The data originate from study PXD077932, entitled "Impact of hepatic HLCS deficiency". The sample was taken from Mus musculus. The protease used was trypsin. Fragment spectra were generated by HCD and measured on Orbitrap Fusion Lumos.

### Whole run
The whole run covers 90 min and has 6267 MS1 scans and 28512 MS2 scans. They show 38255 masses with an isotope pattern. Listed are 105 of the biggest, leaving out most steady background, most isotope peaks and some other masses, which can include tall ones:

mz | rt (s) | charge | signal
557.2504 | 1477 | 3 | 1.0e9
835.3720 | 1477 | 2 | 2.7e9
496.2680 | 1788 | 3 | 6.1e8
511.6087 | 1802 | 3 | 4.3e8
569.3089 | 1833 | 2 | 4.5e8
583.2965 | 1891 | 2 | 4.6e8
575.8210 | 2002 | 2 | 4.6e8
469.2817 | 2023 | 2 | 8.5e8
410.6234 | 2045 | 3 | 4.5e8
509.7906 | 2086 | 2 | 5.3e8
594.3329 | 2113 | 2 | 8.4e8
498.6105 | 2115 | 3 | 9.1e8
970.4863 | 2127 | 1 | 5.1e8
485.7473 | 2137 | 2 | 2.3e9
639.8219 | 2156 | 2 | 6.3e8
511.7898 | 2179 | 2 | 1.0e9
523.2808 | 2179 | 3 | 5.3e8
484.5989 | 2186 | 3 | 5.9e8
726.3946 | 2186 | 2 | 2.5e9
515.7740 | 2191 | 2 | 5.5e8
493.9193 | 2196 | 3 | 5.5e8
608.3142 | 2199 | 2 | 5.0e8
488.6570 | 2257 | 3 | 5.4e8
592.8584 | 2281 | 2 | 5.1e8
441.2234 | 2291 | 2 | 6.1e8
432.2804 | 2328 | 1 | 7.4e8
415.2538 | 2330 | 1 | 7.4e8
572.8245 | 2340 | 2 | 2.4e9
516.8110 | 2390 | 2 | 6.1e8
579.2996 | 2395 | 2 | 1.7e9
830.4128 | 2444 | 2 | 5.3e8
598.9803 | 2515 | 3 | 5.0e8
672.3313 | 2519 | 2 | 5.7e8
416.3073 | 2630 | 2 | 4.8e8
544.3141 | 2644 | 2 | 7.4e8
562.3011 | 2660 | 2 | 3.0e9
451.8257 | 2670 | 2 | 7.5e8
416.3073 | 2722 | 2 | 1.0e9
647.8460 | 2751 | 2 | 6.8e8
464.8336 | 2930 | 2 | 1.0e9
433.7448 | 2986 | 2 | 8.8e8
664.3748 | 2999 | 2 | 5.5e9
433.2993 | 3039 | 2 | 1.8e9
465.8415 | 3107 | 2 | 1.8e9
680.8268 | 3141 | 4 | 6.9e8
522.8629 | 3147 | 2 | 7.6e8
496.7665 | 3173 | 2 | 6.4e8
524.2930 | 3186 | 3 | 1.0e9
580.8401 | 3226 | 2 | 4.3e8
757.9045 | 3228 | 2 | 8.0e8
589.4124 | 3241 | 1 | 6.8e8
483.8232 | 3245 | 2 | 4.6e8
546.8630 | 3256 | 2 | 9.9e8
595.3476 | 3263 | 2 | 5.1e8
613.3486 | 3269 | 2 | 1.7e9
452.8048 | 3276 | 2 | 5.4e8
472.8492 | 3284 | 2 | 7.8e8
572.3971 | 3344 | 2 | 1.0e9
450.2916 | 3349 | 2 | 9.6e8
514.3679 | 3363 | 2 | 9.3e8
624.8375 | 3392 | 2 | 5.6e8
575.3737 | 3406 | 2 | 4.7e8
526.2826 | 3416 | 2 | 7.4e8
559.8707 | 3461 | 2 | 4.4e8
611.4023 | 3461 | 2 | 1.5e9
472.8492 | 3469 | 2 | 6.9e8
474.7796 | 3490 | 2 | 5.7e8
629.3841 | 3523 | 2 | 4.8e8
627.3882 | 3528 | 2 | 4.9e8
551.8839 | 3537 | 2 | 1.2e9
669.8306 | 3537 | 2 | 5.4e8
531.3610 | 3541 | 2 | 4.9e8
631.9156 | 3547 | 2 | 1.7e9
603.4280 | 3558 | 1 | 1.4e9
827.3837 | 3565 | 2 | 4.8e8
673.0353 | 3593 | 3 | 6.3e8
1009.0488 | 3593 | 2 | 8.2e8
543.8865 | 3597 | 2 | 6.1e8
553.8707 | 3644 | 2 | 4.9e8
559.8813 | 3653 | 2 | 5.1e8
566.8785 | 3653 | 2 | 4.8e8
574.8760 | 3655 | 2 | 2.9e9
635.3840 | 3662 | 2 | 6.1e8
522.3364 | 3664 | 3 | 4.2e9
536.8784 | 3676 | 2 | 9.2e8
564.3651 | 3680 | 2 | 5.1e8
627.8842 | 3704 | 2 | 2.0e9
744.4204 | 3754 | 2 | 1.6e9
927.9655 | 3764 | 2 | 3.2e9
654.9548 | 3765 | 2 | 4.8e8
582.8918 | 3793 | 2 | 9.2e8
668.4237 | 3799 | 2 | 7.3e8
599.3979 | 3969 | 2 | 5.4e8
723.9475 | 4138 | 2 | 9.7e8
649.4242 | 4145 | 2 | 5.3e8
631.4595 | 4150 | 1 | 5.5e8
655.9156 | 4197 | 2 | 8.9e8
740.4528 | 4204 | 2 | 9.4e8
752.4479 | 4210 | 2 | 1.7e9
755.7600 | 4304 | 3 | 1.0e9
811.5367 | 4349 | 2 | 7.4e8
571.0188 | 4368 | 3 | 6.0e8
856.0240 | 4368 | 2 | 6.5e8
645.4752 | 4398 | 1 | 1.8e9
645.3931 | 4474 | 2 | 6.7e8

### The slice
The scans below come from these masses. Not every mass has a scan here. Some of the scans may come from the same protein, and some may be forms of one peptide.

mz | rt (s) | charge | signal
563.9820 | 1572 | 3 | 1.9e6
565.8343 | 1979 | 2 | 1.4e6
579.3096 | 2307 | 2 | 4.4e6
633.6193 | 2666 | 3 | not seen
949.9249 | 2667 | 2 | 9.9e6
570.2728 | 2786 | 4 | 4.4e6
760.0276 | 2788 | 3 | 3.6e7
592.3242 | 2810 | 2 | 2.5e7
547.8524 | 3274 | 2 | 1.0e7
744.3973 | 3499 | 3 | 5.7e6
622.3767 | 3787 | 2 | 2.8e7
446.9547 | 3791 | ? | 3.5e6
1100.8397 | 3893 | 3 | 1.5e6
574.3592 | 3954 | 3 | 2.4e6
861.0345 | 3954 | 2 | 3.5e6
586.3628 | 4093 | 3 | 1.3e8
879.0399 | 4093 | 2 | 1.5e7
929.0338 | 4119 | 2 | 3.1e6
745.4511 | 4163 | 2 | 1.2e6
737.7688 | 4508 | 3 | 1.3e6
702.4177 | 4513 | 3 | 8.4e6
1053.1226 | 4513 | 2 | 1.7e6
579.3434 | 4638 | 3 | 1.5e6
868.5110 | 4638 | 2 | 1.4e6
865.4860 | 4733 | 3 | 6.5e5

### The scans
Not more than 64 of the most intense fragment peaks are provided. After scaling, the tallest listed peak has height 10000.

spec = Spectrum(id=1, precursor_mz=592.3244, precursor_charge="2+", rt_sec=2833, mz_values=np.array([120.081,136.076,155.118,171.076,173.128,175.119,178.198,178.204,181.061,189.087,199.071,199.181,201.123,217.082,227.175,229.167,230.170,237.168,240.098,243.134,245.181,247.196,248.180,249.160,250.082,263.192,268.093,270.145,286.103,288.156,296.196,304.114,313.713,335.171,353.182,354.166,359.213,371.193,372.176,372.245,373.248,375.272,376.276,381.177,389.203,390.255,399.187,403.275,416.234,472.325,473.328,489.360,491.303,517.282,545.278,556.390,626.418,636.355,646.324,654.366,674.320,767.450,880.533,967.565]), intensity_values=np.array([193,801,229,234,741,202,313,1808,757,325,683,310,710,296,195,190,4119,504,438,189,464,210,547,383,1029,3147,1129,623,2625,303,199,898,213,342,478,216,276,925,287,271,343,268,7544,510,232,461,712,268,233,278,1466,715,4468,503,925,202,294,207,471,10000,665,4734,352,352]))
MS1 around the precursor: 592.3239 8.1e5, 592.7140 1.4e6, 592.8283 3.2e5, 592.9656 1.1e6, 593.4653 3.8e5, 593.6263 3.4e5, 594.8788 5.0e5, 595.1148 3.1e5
Interpreted peaks: 136.076: imm Y; 173.128: internal-SL-CO; 189.087: a2; 199.071: b2-H2O; 199.181: internal-LL-CO; 201.123: internal-SL; 217.082: b2; 227.175: internal-LL; 230.170: tag ion; 270.145: internal-SSL-H2O; 286.103: b3-H2O; 288.156: internal-SSL; 304.114: b3; 376.276: y1; 399.187: b4-H2O; 491.303: y2; 636.355: y3-H2O; 654.366: y3; 767.450: y4; 880.533: y5; 967.565: y6
Proposed peptide: ESSLLYDK[+229.1629]
Match confidence: very strong, 99%
Protein: Endoplasmic reticulum aminopeptidase 1 (Erap1, Q9EQH2)

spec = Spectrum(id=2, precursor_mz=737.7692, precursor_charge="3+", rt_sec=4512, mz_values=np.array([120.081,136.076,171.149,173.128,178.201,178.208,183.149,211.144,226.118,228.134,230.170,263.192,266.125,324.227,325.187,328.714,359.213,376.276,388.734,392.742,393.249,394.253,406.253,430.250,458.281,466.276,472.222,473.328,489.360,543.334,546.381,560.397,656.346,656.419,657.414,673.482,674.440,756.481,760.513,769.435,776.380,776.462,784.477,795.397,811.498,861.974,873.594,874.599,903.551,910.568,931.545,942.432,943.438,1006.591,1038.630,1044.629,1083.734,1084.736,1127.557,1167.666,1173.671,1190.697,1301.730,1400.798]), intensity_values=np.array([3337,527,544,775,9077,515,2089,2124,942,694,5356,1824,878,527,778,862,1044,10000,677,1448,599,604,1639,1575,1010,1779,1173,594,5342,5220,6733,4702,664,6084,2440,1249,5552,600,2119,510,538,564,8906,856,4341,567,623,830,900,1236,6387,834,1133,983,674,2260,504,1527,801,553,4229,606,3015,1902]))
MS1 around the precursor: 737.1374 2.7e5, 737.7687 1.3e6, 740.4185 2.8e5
Interpreted peaks: 120.081: imm F; 228.134: internal-QV; 230.170: tag ion; 266.125: internal-HQ; 359.213: b1; 376.276: y1; 406.253: y5^2; 430.250: b2; 489.360: y2; 543.334: b3; 546.381: y3; 656.419: b4; 657.414: y4-NH3; 674.440: y4; 756.481: a5; 769.435: b11^2; 784.477: b5; 811.498: y5; 861.974: b13^2; 903.551: a6; 910.568: y6; 931.545: b6; 1038.630: y7; 1044.629: b7; 1167.666: y8; 1173.671: b8; 1301.730: b9; 1400.798: b10
Proposed peptide: [+229.1629]-EALIQFLEQVHQGIK[+229.1629]
Match confidence: very strong, 99%
Protein: Carboxypeptidase N catalytic chain (Cpn1, Q9JJN5)

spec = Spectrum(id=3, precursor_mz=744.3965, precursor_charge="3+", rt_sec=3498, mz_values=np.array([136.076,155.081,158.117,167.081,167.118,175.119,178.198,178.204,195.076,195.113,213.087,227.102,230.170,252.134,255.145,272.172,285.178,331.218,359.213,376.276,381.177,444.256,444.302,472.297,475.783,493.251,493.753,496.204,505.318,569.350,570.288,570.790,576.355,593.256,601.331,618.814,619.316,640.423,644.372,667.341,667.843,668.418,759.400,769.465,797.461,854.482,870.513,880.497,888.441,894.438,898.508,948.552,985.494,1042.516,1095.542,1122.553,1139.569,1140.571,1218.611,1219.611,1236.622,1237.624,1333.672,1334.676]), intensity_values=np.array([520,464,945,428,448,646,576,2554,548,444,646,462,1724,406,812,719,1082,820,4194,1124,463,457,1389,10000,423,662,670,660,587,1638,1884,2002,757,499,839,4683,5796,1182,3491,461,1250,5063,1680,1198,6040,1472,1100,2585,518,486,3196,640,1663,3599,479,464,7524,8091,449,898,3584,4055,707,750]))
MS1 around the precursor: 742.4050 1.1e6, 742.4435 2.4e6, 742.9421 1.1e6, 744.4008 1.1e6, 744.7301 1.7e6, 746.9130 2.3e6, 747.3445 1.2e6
Interpreted peaks: 155.081: internal-PG; 167.118: internal-PP-CO; 175.119: y1; 195.113: internal-PP; 227.102: internal-PE; 230.170: tag ion; 252.134: internal-PPG; 255.145: y2-NH3; 272.172: y2; 331.218: a1; 359.213: b1; 381.177: internal-PGPE; 444.256: y4; 444.302: a2; 472.297: b2; 493.251: y9^2; 493.753: y9^2 isotope; 496.204: internal-PGPED; 569.350: b3; 570.288: y11^2; 570.790: y11^2 isotope; 593.256: internal-PPGPED; 618.814: y12^2; 619.316: y12^2 isotope; 640.423: a4; 644.372: y6; 667.341: y13^2; 668.418: b4; 759.400: y7; 769.465: a5; 797.461: b5; 870.513: a6; 880.497: b6-H2O; 888.441: y8; 898.508: b6; 985.494: y9; 1042.516: y10; 1139.569: y11; 1140.571: y11 isotope; 1218.611: y12-H2O; 1236.622: y12; 1237.624: y12 isotope; 1333.672: y13; 1334.676: y13 isotope
Proposed peptide: [+229.1629]-ELPVETPPPGPEDSLATPR
Match confidence: very strong, 99%
Protein: Protein adenylyltransferase SelO, mitochondrial (Selenoo, Q9DBC0)

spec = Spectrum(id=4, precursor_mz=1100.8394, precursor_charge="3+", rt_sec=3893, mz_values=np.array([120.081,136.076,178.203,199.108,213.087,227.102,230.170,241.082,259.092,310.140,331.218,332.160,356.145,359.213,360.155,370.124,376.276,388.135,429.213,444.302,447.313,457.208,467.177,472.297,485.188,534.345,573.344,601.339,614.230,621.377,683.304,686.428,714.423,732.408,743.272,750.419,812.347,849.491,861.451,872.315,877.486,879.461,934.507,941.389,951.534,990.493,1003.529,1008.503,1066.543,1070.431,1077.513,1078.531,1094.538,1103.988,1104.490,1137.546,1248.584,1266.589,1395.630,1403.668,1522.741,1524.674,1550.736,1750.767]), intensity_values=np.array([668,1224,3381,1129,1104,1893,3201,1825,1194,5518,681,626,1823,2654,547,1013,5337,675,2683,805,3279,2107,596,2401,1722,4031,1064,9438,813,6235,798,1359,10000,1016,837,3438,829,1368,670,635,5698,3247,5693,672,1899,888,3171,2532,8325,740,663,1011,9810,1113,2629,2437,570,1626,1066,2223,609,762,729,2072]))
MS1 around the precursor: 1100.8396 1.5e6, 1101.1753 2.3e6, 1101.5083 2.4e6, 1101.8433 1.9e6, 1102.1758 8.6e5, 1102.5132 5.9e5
Interpreted peaks: 120.081: imm F; 136.076: imm Y; 199.108: internal-PE-CO; 213.087: internal-PD; 227.102: internal-PE; 230.170: tag ion; 241.082: internal-EE-H2O; 259.092: internal-EE; 310.140: internal-PPD; 331.218: a1; 356.145: internal-PEE; 359.213: b1; 360.155: internal-PDF; 370.124: internal-EEE-H2O; 376.276: y1; 388.135: internal-EEE; 444.302: a2; 447.313: y2; 457.208: internal-PPDF; 472.297: b2; 485.188: internal-PEEE; 534.345: y3; 573.344: a3; 601.339: b3; 614.230: internal-PEEEE; 621.377: y4; 683.304: internal-PPDFPE; 686.428: a4; 714.423: b4; 732.408: y5-H2O; 743.272: internal-PEEEEE; 750.419: y5; 849.491: a5; 861.451: y6-H2O; 877.486: b5; 879.461: y6; 934.507: b6; 990.493: y7-H2O; 1008.503: y7; 1066.543: a7; 1094.538: b7; 1103.988: y17^2; 1104.490: y17^2 isotope; 1137.546: y8; 1248.584: y9-H2O; 1266.589: y9; 1395.630: y10; 1403.668: b10; 1522.741: a11; 1524.674: y11; 1550.736: b11; 1750.767: y13
Proposed peptide: [+229.1629]-EIELYGC[+57.0215]PPDFPEEEEEEEESSAK[+229.1629]
Match confidence: very strong, 99%
Protein: Leucine--tRNA ligase, cytoplasmic (Lars1, Q8BMJ2)

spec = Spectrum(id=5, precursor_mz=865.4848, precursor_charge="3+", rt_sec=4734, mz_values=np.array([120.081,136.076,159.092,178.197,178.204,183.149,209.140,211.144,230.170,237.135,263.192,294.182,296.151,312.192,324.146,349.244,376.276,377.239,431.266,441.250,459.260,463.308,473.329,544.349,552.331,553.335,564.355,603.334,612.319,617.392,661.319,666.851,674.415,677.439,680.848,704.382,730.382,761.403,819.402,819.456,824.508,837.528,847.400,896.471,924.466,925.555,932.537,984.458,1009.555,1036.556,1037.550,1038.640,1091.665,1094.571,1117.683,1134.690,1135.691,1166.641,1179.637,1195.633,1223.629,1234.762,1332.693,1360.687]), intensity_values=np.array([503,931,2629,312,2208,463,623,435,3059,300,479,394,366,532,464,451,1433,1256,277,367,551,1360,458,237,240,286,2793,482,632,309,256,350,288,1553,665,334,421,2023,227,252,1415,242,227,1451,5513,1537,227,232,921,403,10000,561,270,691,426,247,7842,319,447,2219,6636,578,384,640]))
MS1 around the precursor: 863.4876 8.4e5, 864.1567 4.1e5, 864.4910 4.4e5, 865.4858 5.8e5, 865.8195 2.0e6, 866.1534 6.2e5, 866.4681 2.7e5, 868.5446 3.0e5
Interpreted peaks: 120.081: imm F; 136.076: imm Y; 159.092: imm W; 183.149: internal-PL-CO; 209.140: internal-HV-CO; 211.144: internal-PL; 230.170: tag ion; 237.135: internal-HV; 294.182: internal-PLT-H2O; 296.151: internal-WH-CO; 312.192: internal-PLT; 324.146: internal-WH; 349.244: a1; 376.276: y1; 377.239: b1; 459.260: internal-PLTF; 463.308: y2; 564.355: y3; 603.334: b3; 661.319: internal-PETGYL; 677.439: y4; 680.848: b9^2; 704.382: b4; 730.382: b10^2; 761.403: b5; 824.508: y5; 896.471: a6; 924.466: b6; 925.555: y6; 1009.555: a7; 1037.550: b7; 1038.640: y7; 1117.683: y8-H2O; 1135.691: y8; 1195.633: a8; 1223.629: b8; 1234.762: y9; 1332.693: a9; 1360.687: b9
Proposed peptide: [+229.1629]-FPETGYLWHVPLTFITSK[+229.1629]
Match confidence: very strong, 99%
Protein: Endoplasmic reticulum aminopeptidase 1 (Erap1, Q9EQH2)

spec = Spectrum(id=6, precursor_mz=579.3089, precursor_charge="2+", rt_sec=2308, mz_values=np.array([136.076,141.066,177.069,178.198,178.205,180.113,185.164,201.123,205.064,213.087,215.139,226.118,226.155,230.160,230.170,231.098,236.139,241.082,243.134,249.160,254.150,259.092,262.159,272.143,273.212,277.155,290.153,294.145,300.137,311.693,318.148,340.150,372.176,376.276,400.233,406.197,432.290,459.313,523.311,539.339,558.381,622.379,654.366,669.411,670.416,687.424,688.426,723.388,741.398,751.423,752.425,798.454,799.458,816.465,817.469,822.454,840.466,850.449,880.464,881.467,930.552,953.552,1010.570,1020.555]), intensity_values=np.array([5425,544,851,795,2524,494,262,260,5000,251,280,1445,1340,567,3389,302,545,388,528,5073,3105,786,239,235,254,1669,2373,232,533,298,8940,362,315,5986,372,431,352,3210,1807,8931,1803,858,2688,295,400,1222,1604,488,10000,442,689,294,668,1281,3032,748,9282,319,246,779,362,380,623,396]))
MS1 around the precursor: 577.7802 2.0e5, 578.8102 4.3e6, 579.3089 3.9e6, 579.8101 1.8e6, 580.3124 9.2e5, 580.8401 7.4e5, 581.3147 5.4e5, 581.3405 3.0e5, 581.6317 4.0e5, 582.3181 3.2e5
Interpreted peaks: 136.076: imm Y; 141.066: b2-CH4SO; 177.069: a2; 205.064: b2; 230.170: tag ion; 254.150: b3-CH4SO; 290.153: a3; 300.137: b3-H2O; 318.148: b3; 376.276: y1; 539.339: y2; 654.366: y3; 723.388: y4-H2O; 741.398: y4; 822.454: y5-H2O; 840.466: y5; 953.552: y6; 1010.570: y7
Proposed peptide: M[+15.9949]GIVSDYK[+229.1629]
Match confidence: very strong, 99%
Protein: Ubiquitin-like modifier-activating enzyme 5 (Uba5, Q8VE47)

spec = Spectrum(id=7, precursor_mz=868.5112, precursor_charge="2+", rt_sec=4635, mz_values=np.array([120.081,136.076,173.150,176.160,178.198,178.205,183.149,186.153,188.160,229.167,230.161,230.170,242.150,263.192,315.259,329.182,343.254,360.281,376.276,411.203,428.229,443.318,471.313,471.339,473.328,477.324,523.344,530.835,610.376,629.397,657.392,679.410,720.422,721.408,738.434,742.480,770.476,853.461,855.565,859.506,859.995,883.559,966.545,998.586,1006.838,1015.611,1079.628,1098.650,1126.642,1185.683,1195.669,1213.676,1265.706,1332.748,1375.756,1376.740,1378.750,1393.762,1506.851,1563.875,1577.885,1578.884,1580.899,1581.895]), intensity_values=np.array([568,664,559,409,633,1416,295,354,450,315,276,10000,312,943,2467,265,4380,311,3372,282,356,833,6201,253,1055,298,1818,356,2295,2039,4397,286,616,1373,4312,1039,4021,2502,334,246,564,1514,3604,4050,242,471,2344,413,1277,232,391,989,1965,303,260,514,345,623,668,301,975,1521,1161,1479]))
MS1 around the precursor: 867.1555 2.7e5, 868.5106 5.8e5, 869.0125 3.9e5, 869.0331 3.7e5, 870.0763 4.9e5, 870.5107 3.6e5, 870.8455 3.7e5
Interpreted peaks: 120.081: imm F; 230.170: tag ion; 315.259: a1; 343.254: b1; 376.276: y1; 428.229: internal-QWL; 443.318: a2; 471.313: b2; 523.344: y2; 610.376: y3; 629.397: a3; 657.392: b3; 720.422: y4-H2O; 721.408: y4-NH3; 738.434: y4; 742.480: a4; 770.476: b4; 853.461: y5; 855.565: a5; 859.506: parent-H2O^2; 859.995: parent-NH3^2; 883.559: b5; 966.545: y6; 998.586: b6; 1079.628: y7; 1098.650: a7; 1126.642: b7; 1185.683: a8; 1195.669: b8-H2O; 1213.676: b8; 1265.706: y8; 1375.756: y9-H2O; 1376.740: y9-NH3; 1393.762: y9
Proposed peptide: [+229.1629]-LQWLLDQSFK[+229.1629]
Match confidence: very strong, 99%
Protein: Endoplasmic reticulum aminopeptidase 1 (Erap1, Q9EQH2)

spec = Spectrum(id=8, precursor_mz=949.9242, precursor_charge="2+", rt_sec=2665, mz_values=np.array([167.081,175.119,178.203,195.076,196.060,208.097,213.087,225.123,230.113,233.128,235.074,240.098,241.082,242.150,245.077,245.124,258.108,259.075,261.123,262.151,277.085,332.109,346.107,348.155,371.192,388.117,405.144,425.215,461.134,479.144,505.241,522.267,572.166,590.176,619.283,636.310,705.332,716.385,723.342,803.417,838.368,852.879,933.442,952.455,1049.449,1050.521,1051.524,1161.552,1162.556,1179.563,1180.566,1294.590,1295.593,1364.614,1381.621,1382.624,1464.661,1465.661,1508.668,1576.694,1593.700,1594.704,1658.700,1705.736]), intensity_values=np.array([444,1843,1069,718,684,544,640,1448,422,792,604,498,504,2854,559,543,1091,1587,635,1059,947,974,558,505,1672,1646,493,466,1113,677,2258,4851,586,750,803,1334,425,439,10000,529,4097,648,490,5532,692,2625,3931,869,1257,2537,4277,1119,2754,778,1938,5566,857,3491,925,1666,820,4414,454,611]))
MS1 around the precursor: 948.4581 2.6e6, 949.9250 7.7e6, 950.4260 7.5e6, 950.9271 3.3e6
Interpreted peaks: 175.119: y1; 225.123: b2-NH3; 230.113: internal-QE-CO; 233.128: internal-PY-CO; 235.074: internal-M[+15.9949]S; 240.098: internal-QE-H2O; 242.150: b2; 245.077: internal-DE; 245.124: y2-NH3; 258.108: internal-QE; 259.075: internal-EM[+15.9949]-H2O; 261.123: internal-PY; 262.151: y2; 277.085: internal-EM[+15.9949]; 332.109: internal-SDE; 348.155: internal-PYS; 371.192: b3; 405.144: internal-QEM[+15.9949]; 425.215: y3; 479.144: internal-EM[+15.9949]SD; 505.241: y4-NH3; 522.267: y4; 619.283: y5-NH3; 636.310: y5; 705.332: y6-H2O; 723.342: y6; 838.368: y7; 933.442: y8-H2O; 1050.521: y9; 1161.552: y10-H2O; 1179.563: y10; 1294.590: y11; 1381.621: y12; 1464.661: y13-CH4SO; 1593.700: y14-CH4SO
Proposed peptide: IQEM[+15.9949]SDEVLDSNPYSR
Match confidence: very strong, 99%
Protein: Ubiquitin-like modifier-activating enzyme 5 (Uba5, Q8VE47)

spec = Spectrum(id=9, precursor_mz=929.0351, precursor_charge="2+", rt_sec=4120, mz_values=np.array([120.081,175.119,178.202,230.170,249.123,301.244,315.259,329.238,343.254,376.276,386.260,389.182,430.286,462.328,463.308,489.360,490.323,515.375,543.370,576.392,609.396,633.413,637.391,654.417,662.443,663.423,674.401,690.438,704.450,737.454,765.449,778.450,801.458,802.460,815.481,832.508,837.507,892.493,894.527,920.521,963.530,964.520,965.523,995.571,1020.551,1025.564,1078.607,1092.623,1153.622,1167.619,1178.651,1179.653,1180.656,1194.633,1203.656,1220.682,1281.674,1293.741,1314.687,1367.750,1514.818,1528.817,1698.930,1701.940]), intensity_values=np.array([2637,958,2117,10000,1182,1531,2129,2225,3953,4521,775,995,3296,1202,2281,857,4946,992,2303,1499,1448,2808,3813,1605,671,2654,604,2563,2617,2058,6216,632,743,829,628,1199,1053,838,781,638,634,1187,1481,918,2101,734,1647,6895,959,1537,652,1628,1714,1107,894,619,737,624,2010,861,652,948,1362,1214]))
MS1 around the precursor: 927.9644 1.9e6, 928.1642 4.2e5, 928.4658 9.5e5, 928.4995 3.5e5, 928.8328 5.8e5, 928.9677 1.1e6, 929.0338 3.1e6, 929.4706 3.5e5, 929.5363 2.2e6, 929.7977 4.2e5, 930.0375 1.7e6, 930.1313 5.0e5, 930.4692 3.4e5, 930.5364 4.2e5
Interpreted peaks: 120.081: imm F; 230.170: tag ion; 315.259: a1; 343.254: b1; 376.276: y1; 389.182: internal-QPY; 462.328: a2; 463.308: y2; 490.323: b2; 576.392: y3; 609.396: a3; 633.413: y4; 637.391: b3; 704.450: y5; 737.454: a4; 765.449: b4; 815.481: y6-NH3; 832.508: y6; 920.521: parent-NH3^2; 995.571: y7; 1025.564: b6; 1092.623: y8; 1153.622: b7; 1203.656: y9-NH3; 1220.682: y9; 1281.674: b9; 1367.750: y10; 1514.818: y11
Proposed peptide: [+229.1629]-LFFQPYQAGLSK[+229.1629]
Match confidence: very strong, 99%
Protein: Ubiquitin-like modifier-activating enzyme 5 (Uba5, Q8VE47)

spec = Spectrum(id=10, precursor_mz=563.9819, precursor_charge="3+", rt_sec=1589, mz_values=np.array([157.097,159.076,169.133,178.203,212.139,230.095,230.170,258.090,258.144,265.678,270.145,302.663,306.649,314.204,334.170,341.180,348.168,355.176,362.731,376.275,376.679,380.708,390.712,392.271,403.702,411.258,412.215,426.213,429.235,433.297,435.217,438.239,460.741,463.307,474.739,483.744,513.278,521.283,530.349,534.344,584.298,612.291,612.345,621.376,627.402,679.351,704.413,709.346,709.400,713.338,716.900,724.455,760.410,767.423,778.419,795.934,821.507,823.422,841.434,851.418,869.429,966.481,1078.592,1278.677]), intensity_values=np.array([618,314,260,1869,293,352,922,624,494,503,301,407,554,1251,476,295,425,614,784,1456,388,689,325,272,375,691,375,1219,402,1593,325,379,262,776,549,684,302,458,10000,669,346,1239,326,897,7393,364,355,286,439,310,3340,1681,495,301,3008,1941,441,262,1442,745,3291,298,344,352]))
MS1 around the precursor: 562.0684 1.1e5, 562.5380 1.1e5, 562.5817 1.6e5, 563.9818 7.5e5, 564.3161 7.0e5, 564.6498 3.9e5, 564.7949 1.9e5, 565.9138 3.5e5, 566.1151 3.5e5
Interpreted peaks: 157.097: b2; 159.076: internal-GT; 230.095: internal-PC[+57.0215]-CO; 230.170: tag ion; 258.090: internal-PC[+57.0215]; 258.144: b3; 265.678: y3^2; 314.204: y4^2; 362.731: y5^2; 376.275: y1; 411.258: y6^2; 426.213: b8-H2O^2; 433.297: y2; 435.217: b8^2; 438.239: b5-H2O; 474.739: b9-H2O^2; 483.744: b9^2; 530.349: y3; 612.291: internal-PTRPC[+57.0215]; 612.345: b6; 627.402: y4; 709.346: internal-PTRPC[+57.0215]P; 709.400: b7; 716.900: y11^2; 724.455: y5; 767.423: y12^2; 795.934: y13^2; 821.507: y6; 841.434: a8; 851.418: b8-H2O; 869.429: b8; 966.481: b9; 1078.592: y8
Proposed peptide: VGTPTRPC[+57.0215]PPPPGK[+229.1629]
Match confidence: very strong, 99%
Protein: Epidermal growth factor receptor substrate 15 (Eps15, P42567)

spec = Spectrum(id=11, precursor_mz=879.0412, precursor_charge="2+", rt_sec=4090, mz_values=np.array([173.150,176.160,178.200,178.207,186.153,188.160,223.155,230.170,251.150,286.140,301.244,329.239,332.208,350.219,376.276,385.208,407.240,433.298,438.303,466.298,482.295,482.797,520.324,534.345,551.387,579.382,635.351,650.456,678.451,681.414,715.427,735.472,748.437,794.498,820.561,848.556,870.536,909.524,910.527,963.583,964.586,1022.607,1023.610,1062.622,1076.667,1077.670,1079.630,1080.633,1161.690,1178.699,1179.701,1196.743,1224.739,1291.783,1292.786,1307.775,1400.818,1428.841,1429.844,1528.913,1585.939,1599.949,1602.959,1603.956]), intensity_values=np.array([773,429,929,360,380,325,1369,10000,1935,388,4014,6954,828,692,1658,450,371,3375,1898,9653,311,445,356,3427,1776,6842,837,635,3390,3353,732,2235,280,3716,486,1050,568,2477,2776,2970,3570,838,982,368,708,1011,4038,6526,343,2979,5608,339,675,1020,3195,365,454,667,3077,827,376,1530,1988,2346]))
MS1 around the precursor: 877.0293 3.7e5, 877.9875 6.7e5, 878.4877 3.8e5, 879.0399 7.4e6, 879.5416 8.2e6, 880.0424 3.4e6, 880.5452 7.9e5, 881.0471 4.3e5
Interpreted peaks: 223.155: internal-HL-CO; 230.170: tag ion; 251.150: internal-HL; 286.140: internal-GID; 301.244: a1; 329.239: b1; 350.219: internal-HLV; 376.276: y1; 385.208: internal-VGID; 407.240: internal-HLVG; 433.298: y2; 438.303: a2; 466.298: b2; 482.295: b7^2; 534.345: y3; 551.387: a3; 579.382: b3; 650.456: a4; 678.451: b4; 681.414: y4; 735.472: b5; 794.498: y5; 820.561: a6; 848.556: b6; 909.524: y6; 910.527: y6 isotope; 963.583: b7; 964.586: b7 isotope; 1022.607: y7; 1023.610: y7 isotope; 1076.667: b8; 1079.630: y8; 1178.699: y9; 1291.783: y10; 1428.841: y11
Proposed peptide: [+229.1629]-VHLVGIDIFTGK[+229.1629]
Match confidence: very strong, 99%
Protein: Eukaryotic translation initiation factor 5A-1 (Eif5a, P63242) (or a close relative)

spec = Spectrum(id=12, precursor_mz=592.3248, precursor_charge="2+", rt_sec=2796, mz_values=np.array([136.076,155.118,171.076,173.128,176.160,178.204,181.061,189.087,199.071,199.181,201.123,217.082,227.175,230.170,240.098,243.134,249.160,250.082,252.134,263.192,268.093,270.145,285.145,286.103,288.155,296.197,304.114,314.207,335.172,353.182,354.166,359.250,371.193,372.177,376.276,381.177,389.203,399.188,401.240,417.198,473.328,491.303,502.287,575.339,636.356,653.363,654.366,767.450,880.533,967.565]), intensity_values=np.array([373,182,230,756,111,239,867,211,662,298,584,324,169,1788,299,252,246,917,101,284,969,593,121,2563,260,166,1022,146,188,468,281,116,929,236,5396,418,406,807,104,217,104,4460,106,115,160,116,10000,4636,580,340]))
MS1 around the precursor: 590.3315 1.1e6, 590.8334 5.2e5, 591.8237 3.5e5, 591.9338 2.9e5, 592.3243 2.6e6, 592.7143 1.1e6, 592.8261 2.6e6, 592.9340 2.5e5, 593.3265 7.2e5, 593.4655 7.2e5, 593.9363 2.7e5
Same precursor as scan 1. The peaks in common include that scan's b2, b3, y1, y2, y3, y4, y5 and y6.
Interpreted peaks: 136.076: imm Y; 173.128: internal-SL-CO; 189.087: a2; 199.071: b2-H2O; 199.181: internal-LL-CO; 201.123: internal-SL; 217.082: b2; 227.175: internal-LL; 230.170: tag ion; 270.145: internal-SSL-H2O; 286.103: b3-H2O; 288.155: internal-SSL; 296.197: internal-SLL-H2O; 304.114: b3; 314.207: internal-SLL; 359.250: y1-NH3; 376.276: y1; 389.203: a4; 399.188: b4-H2O; 401.240: internal-SSLL; 417.198: b4; 491.303: y2; 636.356: y3-H2O; 654.366: y3; 767.450: y4; 880.533: y5; 967.565: y6
Proposed peptide: ESSLLYDK[+229.1629]
Match confidence: very strong, 99%
Protein: Endoplasmic reticulum aminopeptidase 1 (Erap1, Q9EQH2)

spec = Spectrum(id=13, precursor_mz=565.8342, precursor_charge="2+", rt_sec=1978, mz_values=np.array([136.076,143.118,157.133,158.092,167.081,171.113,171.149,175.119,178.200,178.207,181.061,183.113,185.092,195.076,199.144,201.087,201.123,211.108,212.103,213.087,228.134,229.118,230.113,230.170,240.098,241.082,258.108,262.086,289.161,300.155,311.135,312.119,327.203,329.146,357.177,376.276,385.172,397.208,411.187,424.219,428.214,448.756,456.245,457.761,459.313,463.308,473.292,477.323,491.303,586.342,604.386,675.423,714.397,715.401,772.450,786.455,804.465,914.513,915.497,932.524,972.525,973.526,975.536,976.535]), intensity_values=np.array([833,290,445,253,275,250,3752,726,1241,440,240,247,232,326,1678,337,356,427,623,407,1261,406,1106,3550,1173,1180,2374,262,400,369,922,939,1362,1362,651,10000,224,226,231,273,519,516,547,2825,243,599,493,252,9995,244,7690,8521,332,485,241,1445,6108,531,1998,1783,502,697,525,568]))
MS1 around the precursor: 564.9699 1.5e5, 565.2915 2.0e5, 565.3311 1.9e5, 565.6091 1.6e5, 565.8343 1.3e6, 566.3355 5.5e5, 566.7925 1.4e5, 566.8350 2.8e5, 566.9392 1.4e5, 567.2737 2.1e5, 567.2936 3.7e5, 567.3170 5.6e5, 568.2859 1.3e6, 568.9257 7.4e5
Interpreted peaks: 171.149: a2; 199.144: b2; 201.087: internal-EA; 201.123: internal-LD-CO; 228.134: internal-VQ; 229.118: internal-LD; 230.113: internal-QE-CO; 230.170: tag ion; 240.098: internal-QE-H2O; 258.108: internal-QE; 300.155: internal-ALD; 311.135: internal-QEA-H2O; 327.203: b3; 329.146: internal-QEA; 357.177: internal-VQE; 376.276: y1; 428.214: internal-VQEA; 456.245: b4; 457.761: y6-H2O^2; 473.292: y2-H2O; 491.303: y2; 604.386: y3; 675.423: y4; 786.455: y5-H2O; 804.465: y5; 914.513: y6-H2O; 915.497: y6-NH3; 932.524: y6
Proposed peptide: VVQEALDK[+229.1629]
Match confidence: very strong, 99%
Protein: Phosphatidylcholine translocator ABCB4 (Abcb4, P21440) (or a close relative)

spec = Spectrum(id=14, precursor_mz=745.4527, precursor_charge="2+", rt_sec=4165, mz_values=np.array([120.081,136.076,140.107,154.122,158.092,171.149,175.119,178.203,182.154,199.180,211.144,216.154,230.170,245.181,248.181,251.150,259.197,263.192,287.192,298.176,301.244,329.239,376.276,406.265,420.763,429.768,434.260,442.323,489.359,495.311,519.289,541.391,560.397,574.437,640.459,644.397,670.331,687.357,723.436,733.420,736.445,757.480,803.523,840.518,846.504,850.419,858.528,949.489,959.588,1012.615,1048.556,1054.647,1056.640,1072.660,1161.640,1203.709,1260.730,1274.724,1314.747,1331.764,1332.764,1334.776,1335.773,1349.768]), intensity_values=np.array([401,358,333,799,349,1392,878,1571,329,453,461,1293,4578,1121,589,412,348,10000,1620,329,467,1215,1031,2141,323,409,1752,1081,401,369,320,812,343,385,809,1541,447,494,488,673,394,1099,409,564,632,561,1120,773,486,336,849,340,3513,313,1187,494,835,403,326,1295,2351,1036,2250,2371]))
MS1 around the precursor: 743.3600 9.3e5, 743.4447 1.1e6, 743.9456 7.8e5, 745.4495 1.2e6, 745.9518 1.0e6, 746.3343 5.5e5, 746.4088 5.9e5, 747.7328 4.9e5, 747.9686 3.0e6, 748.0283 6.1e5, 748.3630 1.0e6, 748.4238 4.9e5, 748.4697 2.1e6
Interpreted peaks: 120.081: imm F; 158.092: y1-NH3; 175.119: y1; 230.170: tag ion; 259.197: a1; 287.192: b1; 406.265: a2; 434.260: b2; 519.289: y5; 644.397: b4; 733.420: y7; 736.445: parent-H2O^2; 757.480: b5; 840.518: b6-H2O; 846.504: y8; 858.528: b6; 959.588: y9; 1054.647: b8-H2O; 1056.640: y10; 1072.660: b8; 1203.709: y11
Proposed peptide: [+229.1629]-GFPLITITVSGR
Match confidence: very strong, 99%
Protein: Endoplasmic reticulum aminopeptidase 1 (Erap1, Q9EQH2)

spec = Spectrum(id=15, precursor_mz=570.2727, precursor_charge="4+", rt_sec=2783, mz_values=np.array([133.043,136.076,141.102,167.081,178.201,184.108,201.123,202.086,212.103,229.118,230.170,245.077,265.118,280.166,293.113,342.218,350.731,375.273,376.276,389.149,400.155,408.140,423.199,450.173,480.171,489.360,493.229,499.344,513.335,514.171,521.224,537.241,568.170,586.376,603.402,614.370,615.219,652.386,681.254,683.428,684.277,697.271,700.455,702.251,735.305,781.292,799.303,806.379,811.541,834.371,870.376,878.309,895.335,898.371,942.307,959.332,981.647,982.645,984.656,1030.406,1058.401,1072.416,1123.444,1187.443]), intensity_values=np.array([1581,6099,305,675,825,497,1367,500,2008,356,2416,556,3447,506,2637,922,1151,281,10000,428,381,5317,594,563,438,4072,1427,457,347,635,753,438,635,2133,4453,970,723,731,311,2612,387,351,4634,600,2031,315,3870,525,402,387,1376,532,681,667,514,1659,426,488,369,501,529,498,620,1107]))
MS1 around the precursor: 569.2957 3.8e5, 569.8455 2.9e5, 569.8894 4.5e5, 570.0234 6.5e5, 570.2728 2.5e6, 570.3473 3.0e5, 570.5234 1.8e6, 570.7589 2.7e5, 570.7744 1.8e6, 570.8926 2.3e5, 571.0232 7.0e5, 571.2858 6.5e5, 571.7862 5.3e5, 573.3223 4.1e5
Interpreted peaks: 133.043: imm C(cam); 136.076: imm Y; 184.108: internal-PN-CO; 201.123: internal-DI-CO; 212.103: internal-PN; 229.118: internal-DI; 230.170: tag ion; 245.077: internal-ED; 265.118: a2; 293.113: b2; 342.218: y4-NH3^2; 350.731: y4^2; 376.276: y1; 389.149: internal-DIC[+57.0215]; 408.140: b3; 423.199: internal-PSTH; 489.360: y2; 493.229: a4; 514.171: internal-HNM[+15.9949]D; 521.224: b4; 537.241: internal-PSTHN; 586.376: y3-NH3; 603.402: y3; 681.254: b5; 683.428: y4-NH3; 684.277: internal-PSTHNM[+15.9949]; 700.455: y4
Proposed peptide: YEDIC[+57.0215]PSTHNM[+15.9949]DVPNIK[+229.1629]
Match confidence: strong, 95%
Protein: Eukaryotic translation initiation factor 5A-1 (Eif5a, P63242) (or a close relative)

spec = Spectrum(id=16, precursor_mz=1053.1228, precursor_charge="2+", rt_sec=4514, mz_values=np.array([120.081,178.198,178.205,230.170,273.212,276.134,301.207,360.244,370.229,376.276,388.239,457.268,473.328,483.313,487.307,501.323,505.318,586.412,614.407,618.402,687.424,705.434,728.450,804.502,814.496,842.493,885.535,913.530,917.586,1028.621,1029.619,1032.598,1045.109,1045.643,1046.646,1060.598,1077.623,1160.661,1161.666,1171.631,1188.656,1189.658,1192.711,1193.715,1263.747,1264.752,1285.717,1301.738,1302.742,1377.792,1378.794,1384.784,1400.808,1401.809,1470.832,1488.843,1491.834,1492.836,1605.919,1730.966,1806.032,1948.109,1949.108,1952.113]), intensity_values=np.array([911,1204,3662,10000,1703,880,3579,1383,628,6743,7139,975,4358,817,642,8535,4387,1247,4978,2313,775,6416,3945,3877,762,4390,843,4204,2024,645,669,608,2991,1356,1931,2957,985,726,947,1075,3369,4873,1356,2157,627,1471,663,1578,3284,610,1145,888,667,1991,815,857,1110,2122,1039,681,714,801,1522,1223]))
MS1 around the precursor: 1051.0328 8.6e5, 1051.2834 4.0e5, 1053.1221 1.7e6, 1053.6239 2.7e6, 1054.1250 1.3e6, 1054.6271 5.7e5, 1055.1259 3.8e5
Interpreted peaks: 120.081: imm F; 230.170: tag ion; 273.212: a1; 276.134: internal-FQ; 301.207: b1; 360.244: a2; 370.229: b2-H2O; 376.276: y1; 388.239: b2; 473.328: a3; 483.313: b3-H2O; 487.307: y2-H2O; 501.323: b3; 505.318: y2; 586.412: a4; 614.407: b4; 618.402: y3; 687.424: y4-H2O; 705.434: y4; 728.450: b5; 804.502: y5; 814.496: a6; 842.493: b6; 885.535: a7; 913.530: b7; 917.586: y6; 1028.621: y7-NH3; 1029.619: y7-NH3 isotope; 1032.598: a8; 1045.643: y7; 1060.598: b8; 1160.661: a9; 1161.666: a9 isotope; 1171.631: b9-NH3; 1188.656: b9; 1189.658: b9 isotope; 1192.711: y8; 1263.747: y9; 1301.738: b10; 1377.792: y10; 1400.808: b11; 1491.834: y11
Proposed peptide: [+229.1629]-ASLINNAFQLVSIEK[+229.1629]
Match confidence: very strong, 99%
Protein: Endoplasmic reticulum aminopeptidase 1 (Erap1, Q9EQH2)

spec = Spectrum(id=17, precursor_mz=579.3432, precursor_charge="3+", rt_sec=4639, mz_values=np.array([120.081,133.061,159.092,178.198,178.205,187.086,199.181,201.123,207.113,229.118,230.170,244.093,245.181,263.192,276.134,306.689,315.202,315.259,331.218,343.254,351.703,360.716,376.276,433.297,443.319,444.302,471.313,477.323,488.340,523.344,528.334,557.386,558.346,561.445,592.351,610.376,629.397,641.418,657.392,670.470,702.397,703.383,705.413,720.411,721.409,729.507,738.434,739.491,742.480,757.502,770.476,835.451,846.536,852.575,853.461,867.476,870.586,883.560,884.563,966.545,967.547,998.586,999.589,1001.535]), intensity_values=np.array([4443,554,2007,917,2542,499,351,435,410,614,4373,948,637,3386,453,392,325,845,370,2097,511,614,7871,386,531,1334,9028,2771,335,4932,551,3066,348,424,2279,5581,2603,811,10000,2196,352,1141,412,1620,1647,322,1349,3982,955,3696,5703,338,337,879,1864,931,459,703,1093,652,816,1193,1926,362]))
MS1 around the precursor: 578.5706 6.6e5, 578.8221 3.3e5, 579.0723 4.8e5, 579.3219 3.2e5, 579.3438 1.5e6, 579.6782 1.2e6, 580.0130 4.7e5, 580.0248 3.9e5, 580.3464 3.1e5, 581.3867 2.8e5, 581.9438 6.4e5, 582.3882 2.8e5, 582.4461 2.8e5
Same neutral mass as scan 7, in a different charge state and at about the same time. The peaks in common include scan 7's b5, b6, y1, y2, y3, y4, y5 and y6.
Interpreted peaks: 120.081: imm F; 159.092: imm W; 201.123: internal-LD-CO; 229.118: internal-LD; 230.170: tag ion; 244.093: internal-DQ; 315.259: a1; 343.254: b1; 360.716: y4-H2O^2; 376.276: y1; 443.319: a2; 471.313: b2; 523.344: y2; 610.376: y3; 629.397: a3; 657.392: b3; 721.409: y4-NH3; 738.434: y4; 742.480: a4; 770.476: b4; 835.451: y5-H2O; 853.461: y5; 883.560: b5; 966.545: y6; 998.586: b6
Proposed peptide: [+229.1629]-LQWLLDQSFK[+229.1629]
Match confidence: very strong, 99%
Protein: Endoplasmic reticulum aminopeptidase 1 (Erap1, Q9EQH2)

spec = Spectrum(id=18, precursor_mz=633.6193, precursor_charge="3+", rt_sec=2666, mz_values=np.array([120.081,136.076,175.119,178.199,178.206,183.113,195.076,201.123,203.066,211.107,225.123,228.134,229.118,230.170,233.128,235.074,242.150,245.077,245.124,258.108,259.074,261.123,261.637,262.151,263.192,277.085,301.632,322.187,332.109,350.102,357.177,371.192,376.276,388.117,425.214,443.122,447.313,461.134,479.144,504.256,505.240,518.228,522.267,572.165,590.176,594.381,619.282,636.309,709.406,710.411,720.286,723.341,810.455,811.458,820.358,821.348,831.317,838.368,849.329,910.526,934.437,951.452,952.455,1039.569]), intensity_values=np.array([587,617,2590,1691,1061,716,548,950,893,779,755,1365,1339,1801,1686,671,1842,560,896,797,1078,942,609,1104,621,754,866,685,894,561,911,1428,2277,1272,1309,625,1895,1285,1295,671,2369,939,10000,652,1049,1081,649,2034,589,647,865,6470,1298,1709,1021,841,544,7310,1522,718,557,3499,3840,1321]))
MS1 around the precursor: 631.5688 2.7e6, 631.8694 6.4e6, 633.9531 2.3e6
The same neutral mass as scan 8, in a different charge state and at about the same time. Recurring here: scan 8's b3, y1, y2, y3, y4, y5, y6 and y7.
Interpreted peaks: 136.076: imm Y; 175.119: y1; 201.123: internal-EV-CO; 203.066: internal-SD; 211.107: internal-EV-H2O; 225.123: b2-NH3; 229.118: internal-EV; 233.128: internal-PY-CO; 235.074: internal-M[+15.9949]S; 242.150: b2; 245.077: internal-DE; 245.124: y2-NH3; 258.108: internal-QE; 259.074: internal-EM[+15.9949]-H2O; 261.123: internal-PY; 261.637: y4^2; 262.151: y2; 277.085: internal-EM[+15.9949]; 332.109: internal-SDE; 350.102: internal-M[+15.9949]SD; 371.192: b3; 425.214: y3; 479.144: internal-EM[+15.9949]SD; 504.256: y4-H2O; 505.240: y4-NH3; 518.228: b4; 522.267: y4; 619.282: y5-NH3; 636.309: y5; 720.286: b6; 723.341: y6; 820.358: y7-H2O; 821.348: y7-NH3; 831.317: b7-H2O; 838.368: y7; 849.329: b7; 951.452: y8; 952.455: y8 isotope
Proposed peptide: IQEM[+15.9949]SDEVLDSNPYSR
Match confidence: very strong, 99%
Protein: Ubiquitin-like modifier-activating enzyme 5 (Uba5, Q8VE47)

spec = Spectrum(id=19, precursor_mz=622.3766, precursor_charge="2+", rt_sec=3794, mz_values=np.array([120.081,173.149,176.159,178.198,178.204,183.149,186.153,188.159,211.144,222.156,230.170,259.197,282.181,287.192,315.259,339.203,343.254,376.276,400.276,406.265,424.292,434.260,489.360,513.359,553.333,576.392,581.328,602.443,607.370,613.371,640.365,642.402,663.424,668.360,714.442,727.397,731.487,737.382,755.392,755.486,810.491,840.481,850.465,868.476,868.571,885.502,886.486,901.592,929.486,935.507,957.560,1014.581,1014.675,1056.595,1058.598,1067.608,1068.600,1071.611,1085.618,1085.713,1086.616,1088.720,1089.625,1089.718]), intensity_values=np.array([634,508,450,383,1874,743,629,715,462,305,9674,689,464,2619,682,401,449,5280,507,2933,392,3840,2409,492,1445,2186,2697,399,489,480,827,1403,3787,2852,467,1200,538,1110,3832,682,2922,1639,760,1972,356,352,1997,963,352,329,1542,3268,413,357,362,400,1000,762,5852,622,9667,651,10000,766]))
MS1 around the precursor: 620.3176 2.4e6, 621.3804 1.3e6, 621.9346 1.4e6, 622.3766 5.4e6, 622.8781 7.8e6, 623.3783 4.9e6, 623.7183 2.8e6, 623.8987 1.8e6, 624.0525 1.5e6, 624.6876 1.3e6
Interpreted peaks: 120.081: imm F; 230.170: tag ion; 259.197: a1; 287.192: b1; 376.276: y1; 406.265: a2; 434.260: b2; 489.360: y2; 553.333: a3; 576.392: y3; 581.328: b3; 613.371: parent-H2O^2; 640.365: a4; 663.424: y4; 668.360: b4; 727.397: a5; 737.382: b5-H2O; 755.392: b5; 810.491: y5; 840.481: a6; 850.465: b6-H2O; 868.476: b6; 957.560: y6
Proposed peptide: [+229.1629]-GFFSSLK[+229.1629]
Match confidence: very strong, 99%
Protein: Endoplasmic reticulum aminopeptidase 1 (Erap1, Q9EQH2)

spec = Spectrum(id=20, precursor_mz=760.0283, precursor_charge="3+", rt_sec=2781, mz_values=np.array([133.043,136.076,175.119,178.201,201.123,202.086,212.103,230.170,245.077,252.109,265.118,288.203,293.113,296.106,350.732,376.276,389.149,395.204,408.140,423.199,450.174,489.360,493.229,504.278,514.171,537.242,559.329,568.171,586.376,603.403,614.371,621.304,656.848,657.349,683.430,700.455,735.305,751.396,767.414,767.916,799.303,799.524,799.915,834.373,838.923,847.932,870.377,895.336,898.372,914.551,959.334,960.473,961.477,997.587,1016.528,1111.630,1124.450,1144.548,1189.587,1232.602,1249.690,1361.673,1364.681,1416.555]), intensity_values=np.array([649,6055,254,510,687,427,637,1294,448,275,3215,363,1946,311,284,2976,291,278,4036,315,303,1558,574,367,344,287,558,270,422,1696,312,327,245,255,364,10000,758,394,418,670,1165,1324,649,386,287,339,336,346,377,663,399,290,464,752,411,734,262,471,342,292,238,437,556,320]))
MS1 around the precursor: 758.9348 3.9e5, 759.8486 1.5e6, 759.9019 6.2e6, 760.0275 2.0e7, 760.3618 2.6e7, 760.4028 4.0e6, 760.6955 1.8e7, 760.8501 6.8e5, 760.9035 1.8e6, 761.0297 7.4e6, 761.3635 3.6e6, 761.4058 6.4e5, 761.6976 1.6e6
The same neutral mass as scan 15, at another charge and at about the same time. The peaks in common include that scan's b2, b3, y1, y2, y3, y4 and y4^2.
Interpreted peaks: 133.043: imm C(cam); 136.076: imm Y; 212.103: internal-PN; 230.170: tag ion; 245.077: internal-ED; 252.109: internal-HN; 265.118: a2; 293.113: b2; 350.732: y4^2; 376.276: y1; 389.149: internal-DIC[+57.0215]; 408.140: b3; 423.199: internal-PSTH; 489.360: y2; 514.171: internal-HNM[+15.9949]D; 537.242: internal-PSTHN; 586.376: y3-NH3; 603.403: y3; 656.848: y9^2; 657.349: y9^2 isotope; 683.430: y4-NH3; 700.455: y4; 799.524: y5; 914.551: y6; 997.587: y7-CH4SO; 1111.630: y8-CH4SO
Proposed peptide: YEDIC[+57.0215]PSTHNM[+15.9949]DVPNIK[+229.1629]
Match confidence: strong, 95%
Protein: Eukaryotic translation initiation factor 5A-1 (Eif5a, P63242) (or a close relative)

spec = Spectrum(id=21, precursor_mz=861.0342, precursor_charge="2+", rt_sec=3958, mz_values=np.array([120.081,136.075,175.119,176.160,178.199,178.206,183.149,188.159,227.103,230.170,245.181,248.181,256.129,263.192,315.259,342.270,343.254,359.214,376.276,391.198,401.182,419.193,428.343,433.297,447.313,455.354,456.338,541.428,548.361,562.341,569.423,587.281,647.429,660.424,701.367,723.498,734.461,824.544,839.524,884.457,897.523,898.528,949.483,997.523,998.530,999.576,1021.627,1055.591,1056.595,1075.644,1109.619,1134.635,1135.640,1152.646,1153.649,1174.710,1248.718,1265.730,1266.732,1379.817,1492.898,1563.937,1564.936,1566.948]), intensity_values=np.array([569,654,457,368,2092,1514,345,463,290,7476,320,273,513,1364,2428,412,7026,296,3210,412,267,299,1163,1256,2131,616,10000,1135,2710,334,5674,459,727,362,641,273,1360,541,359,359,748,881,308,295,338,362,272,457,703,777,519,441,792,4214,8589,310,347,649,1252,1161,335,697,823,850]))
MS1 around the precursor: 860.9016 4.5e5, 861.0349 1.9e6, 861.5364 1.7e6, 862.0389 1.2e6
Interpreted peaks: 136.075: imm Y; 230.170: tag ion; 256.129: internal-PGT; 315.259: a1; 343.254: b1; 376.276: y1; 419.193: internal-PGTY; 428.343: a2; 447.313: y2; 456.338: b2; 541.428: a3; 548.361: y3; 569.423: b3; 647.429: y4; 723.498: b5; 734.461: y5; 824.544: b6; 897.523: y6; 1055.591: y8; 1134.635: y9-H2O; 1152.646: y9; 1265.730: y10
Proposed peptide: [+229.1629]-LLLPGTYSVTAK[+229.1629]
Match confidence: very strong, 99%
Protein: Carboxypeptidase N catalytic chain (Cpn1, Q9JJN5)

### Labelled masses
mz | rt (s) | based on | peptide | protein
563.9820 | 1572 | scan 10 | VGTPTRPC[+57.0215]PPPPGK[+229.1629] | Eps15
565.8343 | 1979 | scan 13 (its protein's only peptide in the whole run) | VVQEALDK[+229.1629] | Abcb4 (or a close relative) (rests on one peptide)
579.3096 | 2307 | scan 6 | M[+15.9949]GIVSDYK[+229.1629] | Uba5
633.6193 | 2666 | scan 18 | IQEM[+15.9949]SDEVLDSNPYSR | Uba5
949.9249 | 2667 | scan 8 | IQEM[+15.9949]SDEVLDSNPYSR | Uba5
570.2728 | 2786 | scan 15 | YEDIC[+57.0215]PSTHNM[+15.9949]DVPNIK[+229.1629] | Eif5a (or a close relative)
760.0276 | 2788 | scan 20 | YEDIC[+57.0215]PSTHNM[+15.9949]DVPNIK[+229.1629] | Eif5a (or a close relative)
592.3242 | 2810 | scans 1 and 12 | ESSLLYDK[+229.1629] | Erap1
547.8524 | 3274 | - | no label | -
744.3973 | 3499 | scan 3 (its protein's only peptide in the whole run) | [+229.1629]-ELPVETPPPGPEDSLATPR | Selenoo (rests on one peptide)
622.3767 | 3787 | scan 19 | [+229.1629]-GFFSSLK[+229.1629] | Erap1
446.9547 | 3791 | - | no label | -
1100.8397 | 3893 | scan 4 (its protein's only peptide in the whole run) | [+229.1629]-EIELYGC[+57.0215]PPDFPEEEEEEEESSAK[+229.1629] | Lars1 (rests on one peptide)
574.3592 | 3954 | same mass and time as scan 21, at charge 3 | [+229.1629]-LLLPGTYSVTAK[+229.1629] | Cpn1
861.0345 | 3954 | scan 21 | [+229.1629]-LLLPGTYSVTAK[+229.1629] | Cpn1
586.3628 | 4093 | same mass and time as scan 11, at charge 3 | [+229.1629]-VHLVGIDIFTGK[+229.1629] | Eif5a (or a close relative)
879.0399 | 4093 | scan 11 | [+229.1629]-VHLVGIDIFTGK[+229.1629] | Eif5a (or a close relative)
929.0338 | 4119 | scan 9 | [+229.1629]-LFFQPYQAGLSK[+229.1629] | Uba5
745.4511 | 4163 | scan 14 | [+229.1629]-GFPLITITVSGR | Erap1
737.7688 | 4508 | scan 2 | [+229.1629]-EALIQFLEQVHQGIK[+229.1629] | Cpn1
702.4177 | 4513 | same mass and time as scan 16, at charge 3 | [+229.1629]-ASLINNAFQLVSIEK[+229.1629] | Erap1
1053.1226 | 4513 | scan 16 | [+229.1629]-ASLINNAFQLVSIEK[+229.1629] | Erap1
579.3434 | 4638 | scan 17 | [+229.1629]-LQWLLDQSFK[+229.1629] | Erap1
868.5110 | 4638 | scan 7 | [+229.1629]-LQWLLDQSFK[+229.1629] | Erap1
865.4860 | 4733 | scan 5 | [+229.1629]-FPETGYLWHVPLTFITSK[+229.1629] | Erap1

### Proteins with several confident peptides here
- Scans 1, 5, 7, 12, 14, 16, 17 and 19: 6 peptides of Endoplasmic reticulum aminopeptidase 1 (Erap1, Q9EQH2). These scans cover residues 318-325, 518-529, 545-562, 626-640, 803-812 and 882-888 of its 930 residues.
- Scans 2 and 21: 2 peptides of Carboxypeptidase N catalytic chain (Cpn1, Q9JJN5). These scans cover residues 329-343 and 379-390 of its 457 residues.
- Scans 6, 8, 9 and 18: 3 peptides of Ubiquitin-like modifier-activating enzyme 5 (Uba5, Q8VE47). These scans cover residues 38-53, 60-67 and 114-125 of its 403 residues.
- Scans 11, 15 and 20: 2 peptides of Eukaryotic translation initiation factor 5A-1 (Eif5a, P63242). These scans cover residues 56-67 and 69-85 of its 154 residues. Each could also come from a close relative.